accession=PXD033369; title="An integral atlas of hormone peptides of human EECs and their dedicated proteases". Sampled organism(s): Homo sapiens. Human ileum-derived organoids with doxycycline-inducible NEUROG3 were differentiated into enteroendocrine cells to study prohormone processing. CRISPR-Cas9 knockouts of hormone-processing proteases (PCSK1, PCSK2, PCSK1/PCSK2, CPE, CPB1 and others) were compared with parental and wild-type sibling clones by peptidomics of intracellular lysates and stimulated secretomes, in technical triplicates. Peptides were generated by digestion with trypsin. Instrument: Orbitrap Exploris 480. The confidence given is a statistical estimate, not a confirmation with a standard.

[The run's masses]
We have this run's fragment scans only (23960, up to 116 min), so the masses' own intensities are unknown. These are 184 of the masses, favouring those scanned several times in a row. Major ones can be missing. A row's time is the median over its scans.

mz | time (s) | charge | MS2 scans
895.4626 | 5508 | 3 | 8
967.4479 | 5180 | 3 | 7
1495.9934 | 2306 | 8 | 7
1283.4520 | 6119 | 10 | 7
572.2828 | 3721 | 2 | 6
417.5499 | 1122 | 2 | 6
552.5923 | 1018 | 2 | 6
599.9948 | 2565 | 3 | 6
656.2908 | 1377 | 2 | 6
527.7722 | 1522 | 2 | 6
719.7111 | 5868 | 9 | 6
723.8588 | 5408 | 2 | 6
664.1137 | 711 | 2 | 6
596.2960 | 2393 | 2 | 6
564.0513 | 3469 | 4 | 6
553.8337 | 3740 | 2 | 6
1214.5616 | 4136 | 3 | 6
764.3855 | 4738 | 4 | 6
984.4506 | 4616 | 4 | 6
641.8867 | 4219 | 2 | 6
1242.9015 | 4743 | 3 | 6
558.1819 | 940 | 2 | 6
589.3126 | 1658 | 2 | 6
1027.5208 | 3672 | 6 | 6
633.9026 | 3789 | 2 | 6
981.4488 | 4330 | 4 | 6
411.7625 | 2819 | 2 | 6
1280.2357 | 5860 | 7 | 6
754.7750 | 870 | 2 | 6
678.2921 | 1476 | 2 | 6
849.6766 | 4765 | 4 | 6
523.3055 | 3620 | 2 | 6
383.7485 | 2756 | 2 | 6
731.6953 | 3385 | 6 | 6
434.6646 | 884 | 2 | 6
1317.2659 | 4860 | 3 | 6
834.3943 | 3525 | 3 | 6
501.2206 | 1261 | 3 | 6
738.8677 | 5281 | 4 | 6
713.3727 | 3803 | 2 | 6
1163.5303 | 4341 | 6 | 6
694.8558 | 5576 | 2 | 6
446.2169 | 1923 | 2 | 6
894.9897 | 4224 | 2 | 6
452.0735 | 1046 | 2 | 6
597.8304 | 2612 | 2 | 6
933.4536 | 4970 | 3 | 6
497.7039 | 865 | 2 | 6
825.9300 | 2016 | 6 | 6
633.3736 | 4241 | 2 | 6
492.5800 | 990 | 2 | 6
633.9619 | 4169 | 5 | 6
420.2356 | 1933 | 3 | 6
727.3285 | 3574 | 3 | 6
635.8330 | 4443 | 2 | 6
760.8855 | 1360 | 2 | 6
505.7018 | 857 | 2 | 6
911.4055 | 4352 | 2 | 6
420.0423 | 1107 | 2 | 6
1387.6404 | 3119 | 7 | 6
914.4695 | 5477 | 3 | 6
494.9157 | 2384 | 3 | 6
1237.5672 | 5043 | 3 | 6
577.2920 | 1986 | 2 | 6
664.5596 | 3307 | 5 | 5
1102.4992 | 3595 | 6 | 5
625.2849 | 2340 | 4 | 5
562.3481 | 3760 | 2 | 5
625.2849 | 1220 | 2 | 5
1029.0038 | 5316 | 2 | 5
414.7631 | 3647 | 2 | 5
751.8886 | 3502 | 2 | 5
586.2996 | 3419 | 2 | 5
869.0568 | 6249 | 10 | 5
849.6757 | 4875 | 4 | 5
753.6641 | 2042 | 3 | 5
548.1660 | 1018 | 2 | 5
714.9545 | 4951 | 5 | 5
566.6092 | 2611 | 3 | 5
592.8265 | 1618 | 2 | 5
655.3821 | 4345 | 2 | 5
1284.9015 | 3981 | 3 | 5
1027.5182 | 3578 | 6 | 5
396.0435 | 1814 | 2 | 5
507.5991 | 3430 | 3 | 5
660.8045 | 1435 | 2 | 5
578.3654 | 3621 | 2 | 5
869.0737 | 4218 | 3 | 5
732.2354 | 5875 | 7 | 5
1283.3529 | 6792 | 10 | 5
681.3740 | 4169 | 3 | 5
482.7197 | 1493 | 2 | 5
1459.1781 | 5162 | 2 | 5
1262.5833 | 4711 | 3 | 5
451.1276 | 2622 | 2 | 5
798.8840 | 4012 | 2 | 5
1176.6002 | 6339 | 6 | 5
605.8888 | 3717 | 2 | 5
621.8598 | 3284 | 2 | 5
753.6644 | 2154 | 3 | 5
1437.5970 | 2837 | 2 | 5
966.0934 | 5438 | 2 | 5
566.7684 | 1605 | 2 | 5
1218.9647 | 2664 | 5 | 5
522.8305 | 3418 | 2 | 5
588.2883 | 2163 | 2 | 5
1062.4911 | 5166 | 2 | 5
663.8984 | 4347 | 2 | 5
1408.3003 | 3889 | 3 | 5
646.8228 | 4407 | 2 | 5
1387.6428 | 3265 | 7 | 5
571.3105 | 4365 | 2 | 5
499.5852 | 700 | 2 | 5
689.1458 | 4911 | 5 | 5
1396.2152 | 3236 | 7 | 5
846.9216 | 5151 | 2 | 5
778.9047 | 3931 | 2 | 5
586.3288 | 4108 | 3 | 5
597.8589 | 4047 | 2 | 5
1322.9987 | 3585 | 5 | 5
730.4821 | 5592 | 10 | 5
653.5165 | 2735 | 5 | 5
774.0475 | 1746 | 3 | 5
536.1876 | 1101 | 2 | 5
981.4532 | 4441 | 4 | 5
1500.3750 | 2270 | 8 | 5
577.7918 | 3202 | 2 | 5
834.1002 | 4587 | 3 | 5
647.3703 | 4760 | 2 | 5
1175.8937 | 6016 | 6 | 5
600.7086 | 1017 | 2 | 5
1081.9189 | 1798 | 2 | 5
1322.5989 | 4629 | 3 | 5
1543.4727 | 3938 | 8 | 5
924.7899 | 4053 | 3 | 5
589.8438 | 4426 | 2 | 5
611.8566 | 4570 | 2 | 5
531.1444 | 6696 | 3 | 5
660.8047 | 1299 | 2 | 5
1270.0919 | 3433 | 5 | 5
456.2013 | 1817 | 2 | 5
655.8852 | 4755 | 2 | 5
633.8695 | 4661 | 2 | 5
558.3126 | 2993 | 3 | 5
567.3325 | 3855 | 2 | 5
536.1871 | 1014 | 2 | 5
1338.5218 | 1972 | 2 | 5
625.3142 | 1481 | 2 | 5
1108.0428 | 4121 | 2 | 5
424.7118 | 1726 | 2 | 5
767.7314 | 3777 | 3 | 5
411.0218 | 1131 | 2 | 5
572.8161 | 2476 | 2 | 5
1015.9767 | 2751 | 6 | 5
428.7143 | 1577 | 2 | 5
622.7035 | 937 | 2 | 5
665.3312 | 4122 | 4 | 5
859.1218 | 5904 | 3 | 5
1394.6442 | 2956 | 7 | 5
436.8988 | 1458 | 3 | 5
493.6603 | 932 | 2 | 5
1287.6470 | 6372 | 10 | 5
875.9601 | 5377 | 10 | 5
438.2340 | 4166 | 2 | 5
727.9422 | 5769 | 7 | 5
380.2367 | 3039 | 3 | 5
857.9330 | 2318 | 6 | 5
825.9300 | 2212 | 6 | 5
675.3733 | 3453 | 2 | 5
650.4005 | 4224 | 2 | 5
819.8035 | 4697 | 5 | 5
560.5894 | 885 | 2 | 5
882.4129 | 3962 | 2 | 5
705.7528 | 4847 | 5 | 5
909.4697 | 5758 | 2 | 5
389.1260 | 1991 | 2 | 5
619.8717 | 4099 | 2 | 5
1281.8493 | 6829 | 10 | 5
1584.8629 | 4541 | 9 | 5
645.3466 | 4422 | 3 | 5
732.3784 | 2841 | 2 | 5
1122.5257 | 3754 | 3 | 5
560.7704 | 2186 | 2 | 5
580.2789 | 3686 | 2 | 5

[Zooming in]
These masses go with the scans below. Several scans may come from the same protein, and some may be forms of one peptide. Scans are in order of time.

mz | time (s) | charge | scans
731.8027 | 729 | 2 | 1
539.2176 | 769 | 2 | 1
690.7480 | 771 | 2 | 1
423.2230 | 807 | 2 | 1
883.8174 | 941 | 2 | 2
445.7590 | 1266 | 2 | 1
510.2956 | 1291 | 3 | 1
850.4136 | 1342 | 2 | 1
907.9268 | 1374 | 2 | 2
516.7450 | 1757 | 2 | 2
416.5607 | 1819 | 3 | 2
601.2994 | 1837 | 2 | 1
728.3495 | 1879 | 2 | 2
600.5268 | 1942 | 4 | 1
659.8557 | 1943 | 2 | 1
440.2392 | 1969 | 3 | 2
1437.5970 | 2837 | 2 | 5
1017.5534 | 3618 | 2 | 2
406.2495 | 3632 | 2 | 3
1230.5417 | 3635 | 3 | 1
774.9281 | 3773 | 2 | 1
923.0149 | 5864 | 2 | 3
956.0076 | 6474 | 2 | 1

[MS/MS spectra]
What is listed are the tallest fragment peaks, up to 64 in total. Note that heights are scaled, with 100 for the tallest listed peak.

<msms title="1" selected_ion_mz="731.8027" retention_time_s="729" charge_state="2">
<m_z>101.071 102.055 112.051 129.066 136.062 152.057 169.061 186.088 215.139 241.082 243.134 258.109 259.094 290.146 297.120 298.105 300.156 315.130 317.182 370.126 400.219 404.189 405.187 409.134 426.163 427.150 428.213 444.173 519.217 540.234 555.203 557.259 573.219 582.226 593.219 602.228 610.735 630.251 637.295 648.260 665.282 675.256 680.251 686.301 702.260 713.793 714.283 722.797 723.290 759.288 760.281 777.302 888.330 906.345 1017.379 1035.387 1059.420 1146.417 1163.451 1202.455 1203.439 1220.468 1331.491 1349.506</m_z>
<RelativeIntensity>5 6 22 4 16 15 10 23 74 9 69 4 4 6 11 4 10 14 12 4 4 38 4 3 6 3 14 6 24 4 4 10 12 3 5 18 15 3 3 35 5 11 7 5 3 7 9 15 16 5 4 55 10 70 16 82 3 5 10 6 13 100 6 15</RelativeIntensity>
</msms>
Putative peptide: LEGQEEEEDNRD
Est. probability: 0.99
Labelled peaks: 101.071 is immonium Q, 102.055 is immonium E, 186.088 is int(GQ), 215.139 is a2, 241.082 is int(EE-H2O), 243.134 is b2, 258.109 is int(QE), 259.094 is int(EE), 290.146 is y2, 297.120 is int(EGQ-H2O), 300.156 is b3, 315.130 is int(EGQ), 400.219 is a4, 404.189 is y3, 428.213 is b4, 444.173 is int(EGQE), 519.217 is y4, 540.234 is b5-NH3, 557.259 is b5, 573.219 is y9-H2O++, 582.226 is y9++, 602.228 is y10-NH3++, 610.735 is y10++, 630.251 is y5-H2O, 648.260 is y5, 665.282 is b11++, 675.256 is y11++, 686.301 is b6, 722.797 is precursor-H2O++, 723.290 is precursor-NH3++, 759.288 is y6-H2O, 760.281 is y6-NH3, 777.302 is y6, 888.330 is y7-H2O, 906.345 is y7, 1017.379 is y8-H2O, 1035.387 is y8, 1059.420 is b9, 1146.417 is y9-NH3, 1163.451 is y9, 1202.455 is y10-H2O, 1203.439 is y10-NH3, 1220.468 is y10, 1331.491 is y11-H2O, 1349.506 is y11

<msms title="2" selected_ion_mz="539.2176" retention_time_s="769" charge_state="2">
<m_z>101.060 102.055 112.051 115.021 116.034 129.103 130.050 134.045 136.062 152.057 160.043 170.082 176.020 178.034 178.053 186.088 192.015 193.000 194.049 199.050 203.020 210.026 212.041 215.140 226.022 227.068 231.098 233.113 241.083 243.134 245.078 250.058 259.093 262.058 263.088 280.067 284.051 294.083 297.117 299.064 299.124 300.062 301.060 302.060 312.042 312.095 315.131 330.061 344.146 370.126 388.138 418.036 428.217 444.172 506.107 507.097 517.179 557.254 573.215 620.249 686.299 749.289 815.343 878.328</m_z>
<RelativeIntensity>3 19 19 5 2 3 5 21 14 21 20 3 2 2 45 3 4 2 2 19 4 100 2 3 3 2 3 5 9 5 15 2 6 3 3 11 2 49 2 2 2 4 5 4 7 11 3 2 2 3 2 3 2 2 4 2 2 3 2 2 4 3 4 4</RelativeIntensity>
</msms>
Compared with scan 1, the neutral mass is about 385.17 Da lighter. Shared peaks include that scan's b2, b4, b5 and b6. Shifted by that mass: scan 1's y4 to 134.045 (y1 here), y5 to 263.088 (y2 here).
Putative peptide: LEGQEEEED
Est. probability: 0.90
Labelled peaks: 102.055 is immonium E, 116.034 is y1-H2O, 134.045 is y1, 215.140 is a2, 243.134 is b2, 245.078 is y2-H2O, 263.088 is y2, 428.217 is b4, 557.254 is b5, 686.299 is b6, 815.343 is b7

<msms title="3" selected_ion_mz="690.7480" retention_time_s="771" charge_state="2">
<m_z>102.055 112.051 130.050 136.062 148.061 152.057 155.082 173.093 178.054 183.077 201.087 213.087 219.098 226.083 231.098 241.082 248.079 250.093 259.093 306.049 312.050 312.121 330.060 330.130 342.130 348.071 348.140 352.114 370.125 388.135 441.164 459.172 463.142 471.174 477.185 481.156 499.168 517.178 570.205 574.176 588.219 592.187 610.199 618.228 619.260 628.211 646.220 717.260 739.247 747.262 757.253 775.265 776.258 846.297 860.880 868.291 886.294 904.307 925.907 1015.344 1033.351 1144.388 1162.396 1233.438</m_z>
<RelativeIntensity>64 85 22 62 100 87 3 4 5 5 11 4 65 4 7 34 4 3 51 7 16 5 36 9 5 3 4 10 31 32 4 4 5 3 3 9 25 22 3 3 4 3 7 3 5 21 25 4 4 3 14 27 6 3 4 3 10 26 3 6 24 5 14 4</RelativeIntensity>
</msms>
Putative peptide: EEEEEEEEEAE
Est. probability: 0.99
Labelled peaks: 102.055 is a1, 130.050 is y1-H2O, 148.061 is y1, 201.087 is y2-H2O, 219.098 is y2, 231.098 is a2, 241.082 is b2-H2O, 259.093 is b2, 330.130 is y3-H2O, 348.140 is y3, 370.125 is b3-H2O, 388.135 is b3, 459.172 is y4-H2O, 477.185 is y4, 499.168 is b4-H2O, 517.178 is b4, 588.219 is y5-H2O, 618.228 is a5, 628.211 is b5-H2O, 646.220 is b5, 717.260 is y6-H2O, 757.253 is b6-H2O, 775.265 is b6, 846.297 is y7-H2O, 886.294 is b7-H2O, 904.307 is b7, 1015.344 is b8-H2O, 1033.351 is b8, 1144.388 is b9-H2O, 1162.396 is b9, 1233.438 is b10

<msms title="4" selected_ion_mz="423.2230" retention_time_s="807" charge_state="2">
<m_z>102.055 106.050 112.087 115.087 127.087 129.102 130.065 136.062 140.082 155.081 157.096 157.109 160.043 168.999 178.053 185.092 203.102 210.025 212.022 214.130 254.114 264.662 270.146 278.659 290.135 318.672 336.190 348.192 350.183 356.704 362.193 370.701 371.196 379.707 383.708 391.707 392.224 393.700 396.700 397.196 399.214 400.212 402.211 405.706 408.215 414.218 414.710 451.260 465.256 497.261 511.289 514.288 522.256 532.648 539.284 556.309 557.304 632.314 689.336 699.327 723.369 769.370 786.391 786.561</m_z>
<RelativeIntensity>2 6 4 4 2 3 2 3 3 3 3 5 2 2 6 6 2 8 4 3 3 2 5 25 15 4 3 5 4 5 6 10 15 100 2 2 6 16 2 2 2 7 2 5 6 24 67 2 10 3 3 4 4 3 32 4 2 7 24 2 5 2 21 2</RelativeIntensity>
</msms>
Putative peptide: RGWRPSS
Est. probability: 0.95
Labelled peaks: 106.050 is y1, 112.087 is immonium R-NH3, 157.096 is int(PS-CO), 185.092 is int(PS), 214.130 is b2, 270.146 is b4-NH3++, 278.659 is b4++, 290.135 is y3, 318.672 is b5-NH3++, 370.701 is b6++, 400.212 is b3, 414.218 is precursor-H2O++, 414.710 is precursor-NH3++, 497.261 is int(GWRP), 539.284 is b4-NH3, 556.309 is b4, 632.314 is y5, 689.336 is y6, 723.369 is b6-NH3

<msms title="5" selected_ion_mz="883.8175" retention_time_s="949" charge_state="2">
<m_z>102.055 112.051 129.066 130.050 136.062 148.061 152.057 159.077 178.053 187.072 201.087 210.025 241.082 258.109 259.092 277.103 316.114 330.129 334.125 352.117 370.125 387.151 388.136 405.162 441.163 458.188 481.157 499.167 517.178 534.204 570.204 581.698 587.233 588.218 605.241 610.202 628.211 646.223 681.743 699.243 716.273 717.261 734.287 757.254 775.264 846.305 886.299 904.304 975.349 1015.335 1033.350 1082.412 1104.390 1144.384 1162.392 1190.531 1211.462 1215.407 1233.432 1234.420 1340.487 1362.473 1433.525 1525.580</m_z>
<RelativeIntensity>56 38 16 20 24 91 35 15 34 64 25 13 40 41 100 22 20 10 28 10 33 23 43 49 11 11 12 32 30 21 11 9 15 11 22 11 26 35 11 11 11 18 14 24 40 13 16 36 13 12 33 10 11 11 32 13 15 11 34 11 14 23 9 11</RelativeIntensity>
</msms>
Relative to scan 3, the neutral mass is about 386.14 Da heavier. Shared peaks include that scan's b4, b5, b6, b7, b8, b9, b10 and y1. Moved by the same mass: that scan's y2 to 605.241 (y6 here), y3 to 734.287 (y7 here).
Putative peptide: EEEEEEEEEAEAGEE
Est. probability: 0.99
Labelled peaks: 102.055 is a1, 129.066 is int(AG), 130.050 is y1-H2O, 148.061 is y1, 159.077 is int(GE-CO), 187.072 is int(GE), 201.087 is int(EA), 241.082 is b2-H2O, 258.109 is int(EAG), 259.092 is b2, 277.103 is y2, 316.114 is y3-H2O, 330.129 is int(EEA), 334.125 is y3, 370.125 is b3-H2O, 387.151 is y4-H2O, 388.136 is b3, 405.162 is y4, 499.167 is b4-H2O, 517.178 is b4, 534.204 is y5, 587.233 is y6-H2O, 605.241 is y6, 628.211 is b5-H2O, 646.223 is b5, 716.273 is y7-H2O, 734.287 is y7, 757.254 is b6-H2O, 775.264 is b6, 886.299 is b7-H2O, 904.304 is b7, 1015.335 is b8-H2O, 1033.350 is b8, 1144.384 is b9-H2O, 1162.392 is b9, 1233.432 is b10, 1362.473 is b11

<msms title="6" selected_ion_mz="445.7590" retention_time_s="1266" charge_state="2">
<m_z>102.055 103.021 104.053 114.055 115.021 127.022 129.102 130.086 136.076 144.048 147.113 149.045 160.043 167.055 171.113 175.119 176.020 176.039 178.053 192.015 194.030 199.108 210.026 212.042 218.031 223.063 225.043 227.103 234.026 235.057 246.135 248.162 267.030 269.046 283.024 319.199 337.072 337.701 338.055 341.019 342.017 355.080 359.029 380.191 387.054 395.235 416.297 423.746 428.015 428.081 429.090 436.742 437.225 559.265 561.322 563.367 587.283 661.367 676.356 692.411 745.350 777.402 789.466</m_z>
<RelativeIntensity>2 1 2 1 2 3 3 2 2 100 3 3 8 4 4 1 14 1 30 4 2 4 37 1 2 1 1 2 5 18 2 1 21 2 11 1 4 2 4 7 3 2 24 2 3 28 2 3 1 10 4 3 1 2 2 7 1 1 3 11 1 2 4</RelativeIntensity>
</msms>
Putative peptide: TPEFLRK
Est. probability: 0.99
Labelled peaks: 102.055 is immonium E, 129.102 is y1-H2O, 130.086 is y1-NH3, 147.113 is y1, 171.113 is a2, 199.108 is b2, 337.701 is y5-H2O++, 395.235 is y6++, 416.297 is y3, 563.367 is y4, 692.411 is y5, 789.466 is y6

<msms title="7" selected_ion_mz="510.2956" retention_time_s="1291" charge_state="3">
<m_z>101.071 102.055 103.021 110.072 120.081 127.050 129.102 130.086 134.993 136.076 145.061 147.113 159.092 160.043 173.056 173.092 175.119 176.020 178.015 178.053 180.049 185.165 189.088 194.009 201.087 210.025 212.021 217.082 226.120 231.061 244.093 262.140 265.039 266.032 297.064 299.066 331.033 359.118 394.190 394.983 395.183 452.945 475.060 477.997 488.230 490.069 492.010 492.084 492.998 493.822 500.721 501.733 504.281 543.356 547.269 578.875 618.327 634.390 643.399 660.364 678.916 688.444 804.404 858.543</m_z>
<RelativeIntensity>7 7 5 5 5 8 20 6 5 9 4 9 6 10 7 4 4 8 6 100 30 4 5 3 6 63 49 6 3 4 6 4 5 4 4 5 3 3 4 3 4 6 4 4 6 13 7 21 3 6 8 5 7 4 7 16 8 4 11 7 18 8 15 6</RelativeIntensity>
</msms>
Putative peptide: GDAEAVKGIGSGKVLK
Est. probability: 0.99
Labelled peaks: 102.055 is immonium E, 129.102 is y1-H2O, 130.086 is y1-NH3, 145.061 is a2, 147.113 is y1, 173.056 is b2, 244.093 is b3, 452.945 is y14+++, 493.822 is y10++, 543.356 is y11++, 578.875 is y12++, 634.390 is y13-H2O++, 643.399 is y13++, 678.916 is y14++, 858.543 is y9

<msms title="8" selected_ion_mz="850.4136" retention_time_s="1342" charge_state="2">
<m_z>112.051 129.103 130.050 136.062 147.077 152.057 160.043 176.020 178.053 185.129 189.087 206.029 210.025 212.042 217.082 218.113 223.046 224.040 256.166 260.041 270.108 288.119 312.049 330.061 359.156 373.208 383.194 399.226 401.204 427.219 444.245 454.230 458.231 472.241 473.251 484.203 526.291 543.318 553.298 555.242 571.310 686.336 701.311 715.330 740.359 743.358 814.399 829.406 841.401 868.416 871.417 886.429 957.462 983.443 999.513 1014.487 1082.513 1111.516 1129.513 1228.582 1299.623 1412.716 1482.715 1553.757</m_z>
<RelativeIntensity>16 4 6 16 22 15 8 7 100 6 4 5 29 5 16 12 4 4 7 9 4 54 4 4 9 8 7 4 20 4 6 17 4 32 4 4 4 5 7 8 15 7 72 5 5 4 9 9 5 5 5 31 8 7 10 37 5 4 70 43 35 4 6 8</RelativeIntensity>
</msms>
Putative peptide: SEALAVDGAGKPGAEEAQ
Est. probability: 0.99
Labelled peaks: 130.050 is y1-NH3, 147.077 is y1, 185.129 is int(AL), 189.087 is a2, 217.082 is b2, 218.113 is y2, 256.166 is int(ALA), 270.108 is b3-H2O, 288.119 is b3, 373.208 is a4, 383.194 is b4-H2O, 399.226 is int(LAVD), 401.204 is b4, 444.245 is a5, 454.230 is b5-H2O, 472.241 is b5, 484.203 is int(PGAEE), 543.318 is a6, 553.298 is b6-H2O, 555.242 is int(PGAEEA), 571.310 is b6, 686.336 is b7, 701.311 is y7, 743.358 is b8, 814.399 is b9, 829.406 is y8, 841.401 is precursor-H2O++, 868.416 is y9-H2O, 871.417 is b10, 886.429 is y9, 957.462 is y10, 999.513 is b11, 1014.487 is y11, 1129.513 is y12, 1228.582 is y13, 1299.623 is y14, 1412.716 is y15, 1482.715 is b16, 1553.757 is b17

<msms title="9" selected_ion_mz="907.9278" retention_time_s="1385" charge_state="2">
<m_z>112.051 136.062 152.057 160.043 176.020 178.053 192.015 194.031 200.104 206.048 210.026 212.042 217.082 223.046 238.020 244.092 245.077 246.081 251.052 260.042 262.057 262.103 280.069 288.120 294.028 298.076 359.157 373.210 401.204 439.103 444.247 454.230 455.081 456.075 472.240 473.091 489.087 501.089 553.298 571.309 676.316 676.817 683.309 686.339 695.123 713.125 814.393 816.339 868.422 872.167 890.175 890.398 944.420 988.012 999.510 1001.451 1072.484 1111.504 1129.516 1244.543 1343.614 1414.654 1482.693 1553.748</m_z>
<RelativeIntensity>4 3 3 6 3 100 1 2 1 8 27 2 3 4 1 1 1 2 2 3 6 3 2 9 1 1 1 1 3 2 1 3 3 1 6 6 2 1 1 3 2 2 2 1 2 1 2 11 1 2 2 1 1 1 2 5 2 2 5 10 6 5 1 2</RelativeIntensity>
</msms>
Against scan 8, this peptide measures about 115.03 Da heavier. Recurring here: that scan's b4, b5, b6, b7, b9, b11, b16 and b17. Shifted by that mass: scan 8's y1 to 262.103 (y2 here), y7 to 816.339 (y8 here), y9 to 1001.451 (y10 here), y10 to 1072.484 (y11 here), y11 to 1129.516 (y12 here).
Putative peptide: SEALAVDGAGKPGAEEAQD
Est. probability: 0.99
Labelled peaks: 217.082 is b2, 244.092 is y2-H2O, 245.077 is y2-NH3, 262.103 is y2, 288.120 is b3, 373.210 is a4, 401.204 is b4, 444.247 is a5, 454.230 is b5-H2O, 472.240 is b5, 553.298 is b6-H2O, 571.309 is b6, 686.339 is b7, 814.393 is b9, 816.339 is y8, 999.510 is b11, 1001.451 is y10, 1072.484 is y11, 1111.504 is y12-H2O, 1129.516 is y12, 1244.543 is y13, 1343.614 is y14, 1414.654 is y15, 1482.693 is b16, 1553.748 is b17

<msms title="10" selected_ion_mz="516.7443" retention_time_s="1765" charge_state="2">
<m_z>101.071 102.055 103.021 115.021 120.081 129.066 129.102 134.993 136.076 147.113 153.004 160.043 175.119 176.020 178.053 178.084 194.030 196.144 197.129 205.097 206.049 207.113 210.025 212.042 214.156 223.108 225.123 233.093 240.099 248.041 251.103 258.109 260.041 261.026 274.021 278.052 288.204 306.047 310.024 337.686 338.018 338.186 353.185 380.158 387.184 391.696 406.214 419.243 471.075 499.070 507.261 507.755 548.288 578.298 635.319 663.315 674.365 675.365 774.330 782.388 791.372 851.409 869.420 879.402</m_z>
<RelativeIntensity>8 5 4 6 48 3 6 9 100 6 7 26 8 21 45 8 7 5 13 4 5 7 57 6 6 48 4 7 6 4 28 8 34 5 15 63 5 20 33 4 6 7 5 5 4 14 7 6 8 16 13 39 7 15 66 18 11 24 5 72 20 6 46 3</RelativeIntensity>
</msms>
Putative peptide: YSFGATC[+57.0215]VK
Est. probability: 0.99
Labelled peaks: 101.071 is int(GA-CO), 120.081 is immonium F, 129.066 is int(GA), 129.102 is y1-H2O, 136.076 is immonium Y, 147.113 is y1, 205.097 is int(FG), 223.108 is a2, 233.093 is b2-H2O, 251.103 is b2, 380.158 is b3-H2O, 391.696 is y7++, 406.214 is y3, 507.261 is y4, 578.298 is y5, 635.319 is y6, 782.388 is y7, 851.409 is y8-H2O, 869.420 is y8

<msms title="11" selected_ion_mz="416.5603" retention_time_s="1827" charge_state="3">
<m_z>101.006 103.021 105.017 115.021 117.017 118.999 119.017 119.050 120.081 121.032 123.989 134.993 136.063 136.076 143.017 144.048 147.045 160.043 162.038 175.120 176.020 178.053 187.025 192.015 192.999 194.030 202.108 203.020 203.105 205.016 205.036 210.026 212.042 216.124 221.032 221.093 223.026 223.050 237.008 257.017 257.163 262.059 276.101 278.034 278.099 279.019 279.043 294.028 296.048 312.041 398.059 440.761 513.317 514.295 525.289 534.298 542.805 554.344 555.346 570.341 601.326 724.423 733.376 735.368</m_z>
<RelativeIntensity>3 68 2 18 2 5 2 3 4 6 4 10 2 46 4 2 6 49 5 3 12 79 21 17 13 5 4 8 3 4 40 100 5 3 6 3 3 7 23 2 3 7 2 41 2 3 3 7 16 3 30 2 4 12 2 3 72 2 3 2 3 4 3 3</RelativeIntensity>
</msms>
Putative peptide: YGFRGPGPQLR
Est. probability: 0.99
Labelled peaks: 120.081 is immonium F, 136.076 is immonium Y, 175.120 is y1, 221.093 is b2, 257.163 is y4++, 440.761 is y8++, 513.317 is y4, 514.295 is y9++, 534.298 is y10-NH3++, 542.805 is y10++, 570.341 is y5, 724.423 is y7, 735.368 is b7

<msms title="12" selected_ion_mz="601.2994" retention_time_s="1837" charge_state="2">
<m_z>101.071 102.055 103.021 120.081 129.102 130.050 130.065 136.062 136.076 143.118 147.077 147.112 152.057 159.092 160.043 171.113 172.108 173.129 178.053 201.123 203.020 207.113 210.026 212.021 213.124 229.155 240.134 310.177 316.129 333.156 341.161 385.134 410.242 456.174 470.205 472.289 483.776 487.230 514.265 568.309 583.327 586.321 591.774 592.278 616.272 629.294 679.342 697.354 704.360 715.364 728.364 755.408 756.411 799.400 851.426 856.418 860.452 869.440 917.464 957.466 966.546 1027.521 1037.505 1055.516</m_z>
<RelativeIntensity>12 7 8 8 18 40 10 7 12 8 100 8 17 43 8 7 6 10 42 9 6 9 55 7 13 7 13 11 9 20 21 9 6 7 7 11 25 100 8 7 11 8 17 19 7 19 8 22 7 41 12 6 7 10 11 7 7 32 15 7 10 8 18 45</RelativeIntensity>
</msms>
Putative peptide: EKGLSAEPGWQ
Est. probability: 0.80
Other contenders: another sequence or form [0.20]
Labelled peaks: 101.071 is immonium Q, 102.055 is a1, 130.050 is y1-NH3, 143.118 is int(GL-CO), 147.077 is y1, 159.092 is immonium W, 171.113 is int(GL), 173.129 is int(LS-CO), 201.123 is int(LS), 240.134 is b2-H2O, 316.129 is y2-NH3, 333.156 is y2, 341.161 is int(PGW), 410.242 is b4-H2O, 470.205 is y4-NH3, 487.230 is y4, 568.309 is b6-H2O, 586.321 is b6, 616.272 is y5, 697.354 is b7-H2O, 715.364 is b7, 851.426 is b9-H2O, 869.440 is b9, 1027.521 is a10, 1037.505 is b10-H2O, 1055.516 is b10

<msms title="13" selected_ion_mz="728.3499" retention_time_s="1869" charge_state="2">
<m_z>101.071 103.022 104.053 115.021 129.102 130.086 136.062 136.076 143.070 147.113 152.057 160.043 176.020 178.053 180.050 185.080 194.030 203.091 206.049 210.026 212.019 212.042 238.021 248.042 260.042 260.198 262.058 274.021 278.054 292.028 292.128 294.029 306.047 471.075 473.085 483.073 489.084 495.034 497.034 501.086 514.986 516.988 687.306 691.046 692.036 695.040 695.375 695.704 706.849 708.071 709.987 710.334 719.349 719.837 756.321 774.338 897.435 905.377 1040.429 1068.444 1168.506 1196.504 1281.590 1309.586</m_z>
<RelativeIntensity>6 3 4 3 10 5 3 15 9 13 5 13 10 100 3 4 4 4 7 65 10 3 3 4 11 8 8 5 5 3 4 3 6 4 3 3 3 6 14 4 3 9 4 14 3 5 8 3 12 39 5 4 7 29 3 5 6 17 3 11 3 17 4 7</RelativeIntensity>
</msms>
Putative peptide: [+43.0058]-SRAEAESMYQIK
Est. probability: 0.45
Other contenders: another sequence or form [0.55]
Labelled peaks: 101.071 is immonium Q, 104.053 is immonium M, 129.102 is y1-H2O, 130.086 is y1-NH3, 136.076 is immonium Y, 147.113 is y1, 260.198 is y2, 687.306 is b6, 719.349 is precursor-H2O++, 719.837 is precursor-NH3++, 756.321 is b7-H2O, 774.338 is b7, 905.377 is b8, 1068.444 is b9, 1168.506 is a10, 1196.504 is b10, 1281.590 is a11, 1309.586 is b11

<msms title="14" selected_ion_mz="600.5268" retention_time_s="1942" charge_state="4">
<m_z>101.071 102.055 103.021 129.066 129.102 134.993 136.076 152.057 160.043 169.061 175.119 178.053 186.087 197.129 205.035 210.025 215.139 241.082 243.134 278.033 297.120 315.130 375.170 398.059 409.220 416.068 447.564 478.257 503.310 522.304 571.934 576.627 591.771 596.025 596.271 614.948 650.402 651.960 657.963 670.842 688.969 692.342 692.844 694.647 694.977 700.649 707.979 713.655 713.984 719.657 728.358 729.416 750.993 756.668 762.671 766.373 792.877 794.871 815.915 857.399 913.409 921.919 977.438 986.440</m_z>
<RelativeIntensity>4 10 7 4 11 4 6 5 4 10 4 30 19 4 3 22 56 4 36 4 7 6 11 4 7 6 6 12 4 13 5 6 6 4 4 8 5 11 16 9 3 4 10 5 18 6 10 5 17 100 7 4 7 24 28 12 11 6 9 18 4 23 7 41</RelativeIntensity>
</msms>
Putative peptide: LEGQEEEEDNRDSSMKLSFR
Est. probability: 0.99
Labelled peaks: 101.071 is immonium Q, 102.055 is immonium E, 175.119 is y1, 186.087 is int(GQ), 215.139 is a2, 243.134 is b2, 297.120 is int(EGQ-H2O), 315.130 is int(EGQ), 409.220 is y3, 447.564 is y11+++, 478.257 is y8++, 522.304 is y4, 571.934 is y14+++, 596.025 is precursor-H2O++++, 596.271 is precursor-NH3++++, 614.948 is y15+++, 650.402 is y5, 657.963 is y16+++, 670.842 is y11++, 700.649 is y17+++, 719.657 is y18+++, 728.358 is y12++, 762.671 is y19+++, 792.877 is y13++, 857.399 is y14++, 913.409 is y15-NH3++, 921.919 is y15++, 977.438 is y16-H2O++, 986.440 is y16++

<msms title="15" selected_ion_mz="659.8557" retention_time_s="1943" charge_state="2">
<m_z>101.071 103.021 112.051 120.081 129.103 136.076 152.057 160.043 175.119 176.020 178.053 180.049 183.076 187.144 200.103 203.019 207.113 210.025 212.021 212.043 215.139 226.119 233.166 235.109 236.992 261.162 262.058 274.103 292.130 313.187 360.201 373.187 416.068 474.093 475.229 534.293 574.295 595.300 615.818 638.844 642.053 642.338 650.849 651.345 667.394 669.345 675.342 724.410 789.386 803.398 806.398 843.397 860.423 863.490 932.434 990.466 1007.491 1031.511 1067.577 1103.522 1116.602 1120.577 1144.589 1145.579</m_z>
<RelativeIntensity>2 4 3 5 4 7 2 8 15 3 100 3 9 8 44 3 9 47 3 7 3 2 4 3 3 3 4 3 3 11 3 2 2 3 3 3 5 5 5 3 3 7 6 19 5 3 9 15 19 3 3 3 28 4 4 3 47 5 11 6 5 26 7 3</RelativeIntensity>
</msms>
Compared with scan 11, the neutral mass is about 71.04 Da heavier. The peaks in common include scan 11's y1 and y7. Shifted by that mass: that scan's b2 to 292.130 (b3 here), b7 to 806.398 (b8 here).
Putative peptide: AYGFRGPGPQLR
Est. probability: 0.99
Labelled peaks: 101.071 is immonium Q, 120.081 is immonium F, 136.076 is immonium Y, 175.119 is y1, 207.113 is a2, 235.109 is b2, 292.130 is b3, 534.293 is y10-NH3++, 595.300 is b5, 615.818 is y11-NH3++, 650.849 is precursor-H2O++, 651.345 is precursor-NH3++, 667.394 is y6, 724.410 is y7, 806.398 is b8, 863.490 is y8-NH3, 1031.511 is b10, 1067.577 is y10-NH3, 1116.602 is a11, 1144.589 is b11
Likely co-fragmented peptide: AQIFANTVDNAR, 2+, precursor 660.34. Ions: 200.103 is b2, 313.187 is b3, 360.201 is y3, 475.229 is y4, 574.295 is y5, 675.342 is y6, 789.386 is y7, 860.423 is y8, 1007.491 is y9, 1120.577 is y10

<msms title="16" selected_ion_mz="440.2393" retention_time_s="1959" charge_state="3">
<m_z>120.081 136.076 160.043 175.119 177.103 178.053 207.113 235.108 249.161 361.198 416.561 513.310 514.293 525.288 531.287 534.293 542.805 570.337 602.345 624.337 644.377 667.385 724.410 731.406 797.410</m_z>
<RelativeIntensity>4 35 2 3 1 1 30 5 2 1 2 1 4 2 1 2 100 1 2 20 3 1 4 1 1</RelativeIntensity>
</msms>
Same neutral mass as scan 15, at another charge and at about the same time. Shared peaks include that scan's b2, y1, y6 and y7.
Putative peptide: AYGFRGPGPQLR
Est. probability: 0.99
Labelled peaks: 120.081 is immonium F, 136.076 is immonium Y, 175.119 is y1, 207.113 is a2, 235.108 is b2, 361.198 is int(GFR), 416.561 is y11+++, 513.310 is y4, 514.293 is y9++, 534.293 is y10-NH3++, 542.805 is y10++, 570.337 is y5, 624.337 is y11++, 667.385 is y6, 724.410 is y7

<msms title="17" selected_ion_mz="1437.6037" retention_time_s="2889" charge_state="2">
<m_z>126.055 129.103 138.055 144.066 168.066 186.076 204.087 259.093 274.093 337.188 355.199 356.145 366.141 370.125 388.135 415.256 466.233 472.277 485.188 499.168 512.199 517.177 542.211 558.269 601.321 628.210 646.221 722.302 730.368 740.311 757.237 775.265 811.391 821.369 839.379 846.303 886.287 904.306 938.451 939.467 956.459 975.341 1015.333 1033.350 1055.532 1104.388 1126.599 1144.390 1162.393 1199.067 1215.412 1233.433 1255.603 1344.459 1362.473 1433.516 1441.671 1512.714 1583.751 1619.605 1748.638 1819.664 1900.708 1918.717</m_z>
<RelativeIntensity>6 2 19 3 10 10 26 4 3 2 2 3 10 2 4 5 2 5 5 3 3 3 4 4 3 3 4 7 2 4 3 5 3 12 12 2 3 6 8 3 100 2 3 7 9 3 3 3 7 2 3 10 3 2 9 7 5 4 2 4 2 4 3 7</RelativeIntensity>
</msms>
Against scan 5, this peptide measures about 1107.57 Da heavier. The peaks in common include that scan's b4, b5, b6, b7, b8, b9, b10 and b11. Shifted by that mass: that scan's y3 to 1441.671 (y14 here), y4 to 1512.714 (y15 here).
Putative peptide: EEEEEEEEEAEAGEEAVPEEEGPTVV
Est. probability: 0.99
Labelled peaks: 259.093 is b2, 355.199 is int(GPTV), 356.145 is int(PEE), 370.125 is b3-H2O, 388.135 is b3, 415.256 is y4, 472.277 is y5, 485.188 is int(PEEE), 499.168 is b4-H2O, 517.177 is b4, 542.211 is int(PEEEG), 601.321 is y6, 628.210 is b5-H2O, 646.221 is b5, 730.368 is y7, 775.265 is b6, 904.306 is b7, 938.451 is y9-H2O, 956.459 is y9, 1015.333 is b8-H2O, 1033.350 is b8, 1055.532 is y10, 1144.390 is b9-H2O, 1162.393 is b9, 1215.412 is b10-H2O, 1233.433 is b10, 1255.603 is y12, 1344.459 is b11-H2O, 1362.473 is b11, 1433.516 is b12, 1441.671 is y14, 1512.714 is y15, 1819.664 is b16, 1900.708 is b17-H2O, 1918.717 is b17

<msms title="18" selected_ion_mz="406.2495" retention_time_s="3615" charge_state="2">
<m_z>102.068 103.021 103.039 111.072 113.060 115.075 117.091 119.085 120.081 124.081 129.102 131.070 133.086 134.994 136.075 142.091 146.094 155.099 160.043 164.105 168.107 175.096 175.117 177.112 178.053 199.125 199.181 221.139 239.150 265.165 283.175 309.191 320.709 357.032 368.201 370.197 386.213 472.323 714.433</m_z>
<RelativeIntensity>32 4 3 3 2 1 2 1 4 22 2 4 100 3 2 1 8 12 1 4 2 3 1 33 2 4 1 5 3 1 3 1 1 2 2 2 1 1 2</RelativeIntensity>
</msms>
Putative peptide: PNQALLR
Est. probability: 0.35
Other contenders: another sequence or form [0.65]
Labelled peaks: 175.117 is y1, 472.323 is y4, 714.433 is y6

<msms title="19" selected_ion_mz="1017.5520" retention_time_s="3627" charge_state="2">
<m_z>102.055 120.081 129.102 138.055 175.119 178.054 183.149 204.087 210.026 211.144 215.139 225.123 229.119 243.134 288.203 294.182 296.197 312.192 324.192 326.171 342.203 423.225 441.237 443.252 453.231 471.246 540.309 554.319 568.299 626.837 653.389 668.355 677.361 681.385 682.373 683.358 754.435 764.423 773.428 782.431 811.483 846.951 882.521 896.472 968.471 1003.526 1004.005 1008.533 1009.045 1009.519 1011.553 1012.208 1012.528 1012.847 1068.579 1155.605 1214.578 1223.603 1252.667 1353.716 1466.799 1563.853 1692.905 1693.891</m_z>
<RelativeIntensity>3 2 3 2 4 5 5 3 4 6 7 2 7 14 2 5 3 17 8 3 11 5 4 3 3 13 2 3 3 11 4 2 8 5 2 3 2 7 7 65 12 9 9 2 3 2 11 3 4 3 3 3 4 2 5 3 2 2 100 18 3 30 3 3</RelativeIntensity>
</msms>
Putative peptide: ELVEPLTPSGEAPNQALLR
Est. probability: 0.99
Labelled peaks: 102.055 is a1, 175.119 is y1, 183.149 is int(PL-CO), 211.144 is int(PL), 215.139 is a2, 225.123 is b2-H2O, 229.119 is int(VE), 243.134 is b2, 288.203 is y2, 294.182 is int(PLT-H2O), 312.192 is int(PLT), 324.192 is b3-H2O, 326.171 is int(VEP), 342.203 is b3, 441.237 is int(EPLT), 443.252 is a4, 453.231 is b4-H2O, 471.246 is b4, 568.299 is b5, 626.837 is y12++, 653.389 is a6, 668.355 is y13-H2O++, 677.361 is y13++, 681.385 is b6, 754.435 is a7, 764.423 is b7-H2O, 773.428 is y15-H2O++, 782.431 is b7, 811.483 is y7, 846.951 is y16++, 882.521 is y8, 1011.553 is y9, 1068.579 is y10, 1155.605 is y11, 1252.667 is y12, 1353.716 is y13, 1466.799 is y14, 1563.853 is y15, 1692.905 is y16

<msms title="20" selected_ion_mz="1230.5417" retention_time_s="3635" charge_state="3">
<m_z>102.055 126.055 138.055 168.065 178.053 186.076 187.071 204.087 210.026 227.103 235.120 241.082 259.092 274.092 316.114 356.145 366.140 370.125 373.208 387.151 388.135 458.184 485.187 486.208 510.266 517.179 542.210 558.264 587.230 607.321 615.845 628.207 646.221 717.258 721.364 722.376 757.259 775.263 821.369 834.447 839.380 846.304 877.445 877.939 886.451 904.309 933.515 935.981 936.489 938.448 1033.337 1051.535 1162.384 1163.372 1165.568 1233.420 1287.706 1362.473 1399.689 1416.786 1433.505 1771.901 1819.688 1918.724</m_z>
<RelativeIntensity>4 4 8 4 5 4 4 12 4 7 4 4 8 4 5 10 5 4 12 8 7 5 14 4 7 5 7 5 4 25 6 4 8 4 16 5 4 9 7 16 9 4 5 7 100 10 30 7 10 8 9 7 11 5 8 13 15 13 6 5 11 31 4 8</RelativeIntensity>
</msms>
Against scan 17, this peptide measures about 815.41 Da heavier. Shared peaks include that scan's b5, b6, b7, b9, b10, b11, b12 and b17. Shifted by that mass: scan 17's y5 to 1287.706 (y13 here), y9 to 1771.901 (y17 here).
Putative peptide: EEEEEEEEEAEAGEEAVPEEEGPTVVLNPHPSLG
Est. probability: 0.99
Labelled peaks: 102.055 is a1, 187.071 is int(GE), 227.103 is int(PE), 235.120 is int(PH), 241.082 is b2-H2O, 259.092 is b2, 316.114 is int(GEE), 356.145 is int(PEE), 370.125 is b3-H2O, 373.208 is y4, 387.151 is int(EAGE), 388.135 is b3, 485.187 is int(PEEE), 510.266 is y5, 517.179 is b4, 542.210 is int(PEEEG), 607.321 is y6, 615.845 is y12++, 628.207 is b5-H2O, 646.221 is b5, 721.364 is y7, 757.259 is b6-H2O, 775.263 is b6, 834.447 is y8, 877.445 is y17-H2O++, 877.939 is y17-NH3++, 886.451 is y17++, 904.309 is b7, 933.515 is y9, 935.981 is y18++, 936.489 is y18++ M+1, 1162.384 is b9, 1233.420 is b10, 1287.706 is y13, 1362.473 is b11, 1433.505 is b12, 1771.901 is y17, 1918.724 is b17

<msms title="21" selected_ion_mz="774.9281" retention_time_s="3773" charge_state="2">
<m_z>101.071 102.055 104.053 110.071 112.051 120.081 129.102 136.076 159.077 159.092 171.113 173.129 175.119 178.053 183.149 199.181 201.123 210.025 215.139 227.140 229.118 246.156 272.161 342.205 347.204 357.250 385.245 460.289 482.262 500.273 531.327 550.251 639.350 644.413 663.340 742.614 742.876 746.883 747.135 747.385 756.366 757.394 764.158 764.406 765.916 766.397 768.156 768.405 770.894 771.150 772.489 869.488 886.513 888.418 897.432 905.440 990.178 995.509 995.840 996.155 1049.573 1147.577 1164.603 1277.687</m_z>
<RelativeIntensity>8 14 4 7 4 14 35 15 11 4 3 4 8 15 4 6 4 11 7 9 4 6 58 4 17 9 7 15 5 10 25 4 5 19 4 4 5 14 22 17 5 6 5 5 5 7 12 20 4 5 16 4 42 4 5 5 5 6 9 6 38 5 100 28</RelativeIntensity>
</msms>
Putative peptide: TGLIDYNQLALTAR
Est. probability: 0.99
Labelled peaks: 101.071 is immonium Q, 136.076 is immonium Y, 159.077 is b2, 171.113 is int(GL), 175.119 is y1, 201.123 is int(ID-CO), 215.139 is int(LT), 229.118 is int(ID), 246.156 is y2, 272.161 is b3, 342.205 is int(LID), 347.204 is y3, 357.250 is a4, 385.245 is b4, 460.289 is y4, 482.262 is b5-H2O, 500.273 is b5, 531.327 is y5, 639.350 is y11++, 644.413 is y6, 663.340 is b6, 765.916 is precursor-H2O++, 869.488 is y8-NH3, 886.513 is y8, 888.418 is b8-NH3, 905.440 is b8, 1049.573 is y9, 1147.577 is y10-NH3, 1164.603 is y10, 1277.687 is y11

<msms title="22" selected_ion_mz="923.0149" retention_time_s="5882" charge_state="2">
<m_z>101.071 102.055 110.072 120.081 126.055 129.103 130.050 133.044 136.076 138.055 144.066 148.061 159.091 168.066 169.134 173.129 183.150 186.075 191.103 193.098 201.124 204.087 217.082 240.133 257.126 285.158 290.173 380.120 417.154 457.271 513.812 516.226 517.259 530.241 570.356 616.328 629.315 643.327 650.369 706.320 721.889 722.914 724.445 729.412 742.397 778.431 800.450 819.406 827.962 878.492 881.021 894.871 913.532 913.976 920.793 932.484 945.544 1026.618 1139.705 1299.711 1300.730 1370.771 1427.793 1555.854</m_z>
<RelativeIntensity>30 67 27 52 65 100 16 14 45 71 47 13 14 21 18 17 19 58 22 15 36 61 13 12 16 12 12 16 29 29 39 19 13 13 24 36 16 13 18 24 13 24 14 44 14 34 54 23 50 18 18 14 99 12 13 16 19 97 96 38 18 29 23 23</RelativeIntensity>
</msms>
Putative peptide: MRSAAVLALLLC[+57.0215]AGQVTA
Est. probability: 0.99
Labelled peaks: 101.071 is immonium Q, 133.044 is immonium C(cam), 173.129 is int(VT-CO), 191.103 is y2, 201.124 is int(VT), 257.126 is int(AGQ), 285.158 is int(GQV), 290.173 is y3, 417.154 is int(C[+57.0215]AGQ), 457.271 is b9++, 513.812 is b10++, 517.259 is b5, 570.356 is b11++, 616.328 is b6, 650.369 is b12++, 706.320 is y7, 729.412 is b7, 778.431 is b15++, 800.450 is b8, 819.406 is y8, 827.962 is b16++, 878.492 is b17++, 913.532 is b9, 932.484 is y9, 1026.618 is b10, 1139.705 is b11, 1370.771 is b13, 1427.793 is b14, 1555.854 is b15

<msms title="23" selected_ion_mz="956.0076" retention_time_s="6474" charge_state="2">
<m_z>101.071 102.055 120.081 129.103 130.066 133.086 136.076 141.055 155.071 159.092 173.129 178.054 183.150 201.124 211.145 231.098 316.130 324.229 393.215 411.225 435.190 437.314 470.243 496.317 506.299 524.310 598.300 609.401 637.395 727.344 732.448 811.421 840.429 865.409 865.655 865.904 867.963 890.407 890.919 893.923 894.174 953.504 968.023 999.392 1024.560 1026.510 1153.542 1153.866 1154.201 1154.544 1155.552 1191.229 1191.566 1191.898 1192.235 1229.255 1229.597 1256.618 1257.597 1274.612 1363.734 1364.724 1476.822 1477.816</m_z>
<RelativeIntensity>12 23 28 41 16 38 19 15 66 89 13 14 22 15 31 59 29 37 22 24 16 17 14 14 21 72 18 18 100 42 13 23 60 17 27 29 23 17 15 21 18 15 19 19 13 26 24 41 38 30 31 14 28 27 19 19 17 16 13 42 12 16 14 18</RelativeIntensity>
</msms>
Putative peptide: EAPLLLPSWVQELWET
Est. probability: 0.80
Other contenders: another sequence or form [0.20]
Labelled peaks: 101.071 is immonium Q, 102.055 is a1, 159.092 is immonium W, 231.098 is y2-H2O, 324.229 is int(PLL), 393.215 is b4-H2O, 411.225 is b4, 435.190 is y3, 437.314 is int(PLLL), 470.243 is int(PSWV), 496.317 is a5, 506.299 is b5-H2O, 524.310 is b5, 598.300 is int(PSWVQ), 609.401 is a6, 637.395 is b6, 727.344 is int(PSWVQE), 1274.612 is y10, 1363.734 is b12, 1476.822 is b13, 1477.816 is b13 M+1

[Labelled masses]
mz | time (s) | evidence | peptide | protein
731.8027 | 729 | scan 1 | LEGQEEEEDNRD | CHGA
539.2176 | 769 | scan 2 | LEGQEEEED | CHGA
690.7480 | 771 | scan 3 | EEEEEEEEEAE | CHGA (or a close relative)
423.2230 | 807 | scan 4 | RGWRPSS | CHGA
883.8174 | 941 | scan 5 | EEEEEEEEEAEAGEE | CHGA
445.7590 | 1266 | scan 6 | TPEFLRK | EEF1G
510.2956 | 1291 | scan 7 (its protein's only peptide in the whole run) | GDAEAVKGIGSGKVLK | LGMN (rests on one peptide)
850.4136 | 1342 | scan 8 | SEALAVDGAGKPGAEEAQ | CHGA
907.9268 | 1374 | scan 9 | SEALAVDGAGKPGAEEAQD | CHGA
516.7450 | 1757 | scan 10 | YSFGATC[+57.0215]VK | EGFR
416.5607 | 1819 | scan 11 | YGFRGPGPQLR | CHGA
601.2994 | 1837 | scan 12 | EKGLSAEPGWQ (uncertain) | CHGA, if the peptide is right
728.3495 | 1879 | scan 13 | [+43.0058]-SRAEAESMYQIK (only a guess) | KRT8 (or a close relative), if the peptide is right
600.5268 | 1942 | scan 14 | LEGQEEEEDNRDSSMKLSFR | CHGA
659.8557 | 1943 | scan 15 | AYGFRGPGPQLR | CHGA
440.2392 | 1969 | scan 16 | AYGFRGPGPQLR | CHGA
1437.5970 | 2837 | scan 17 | EEEEEEEEEAEAGEEAVPEEEGPTVV | CHGA
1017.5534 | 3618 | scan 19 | ELVEPLTPSGEAPNQALLR | EGFR
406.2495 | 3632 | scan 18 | PNQALLR (only a guess) | EGFR, if the peptide is right
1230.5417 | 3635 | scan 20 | EEEEEEEEEAEAGEEAVPEEEGPTVVLNPHPSLG | CHGA
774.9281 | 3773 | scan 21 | TGLIDYNQLALTAR | SHMT2
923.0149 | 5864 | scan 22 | MRSAAVLALLLC[+57.0215]AGQVTA | CHGA
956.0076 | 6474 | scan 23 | EAPLLLPSWVQELWET (uncertain) | NPW, if the peptide is right

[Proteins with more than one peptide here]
- Scans 1, 2, 3, 4, 5, 8, 9, 11, 14, 15, 16, 17, 20 and 22: 13 peptides of Chromogranin-A (CHGA, P10645). These scans cover residues 1-18, 228-261, 272-290, 358-377 and 380-398 of its 457 residues. 1 of the peptides could also come from a close relative. Scan 12 may belong here too.
- Scans 10 and 19: 2 peptides of Epidermal growth factor receptor (EGFR, P00533). These scans cover residues 285-293 and 687-705 of its 1210 residues. Scan 18 may belong here too.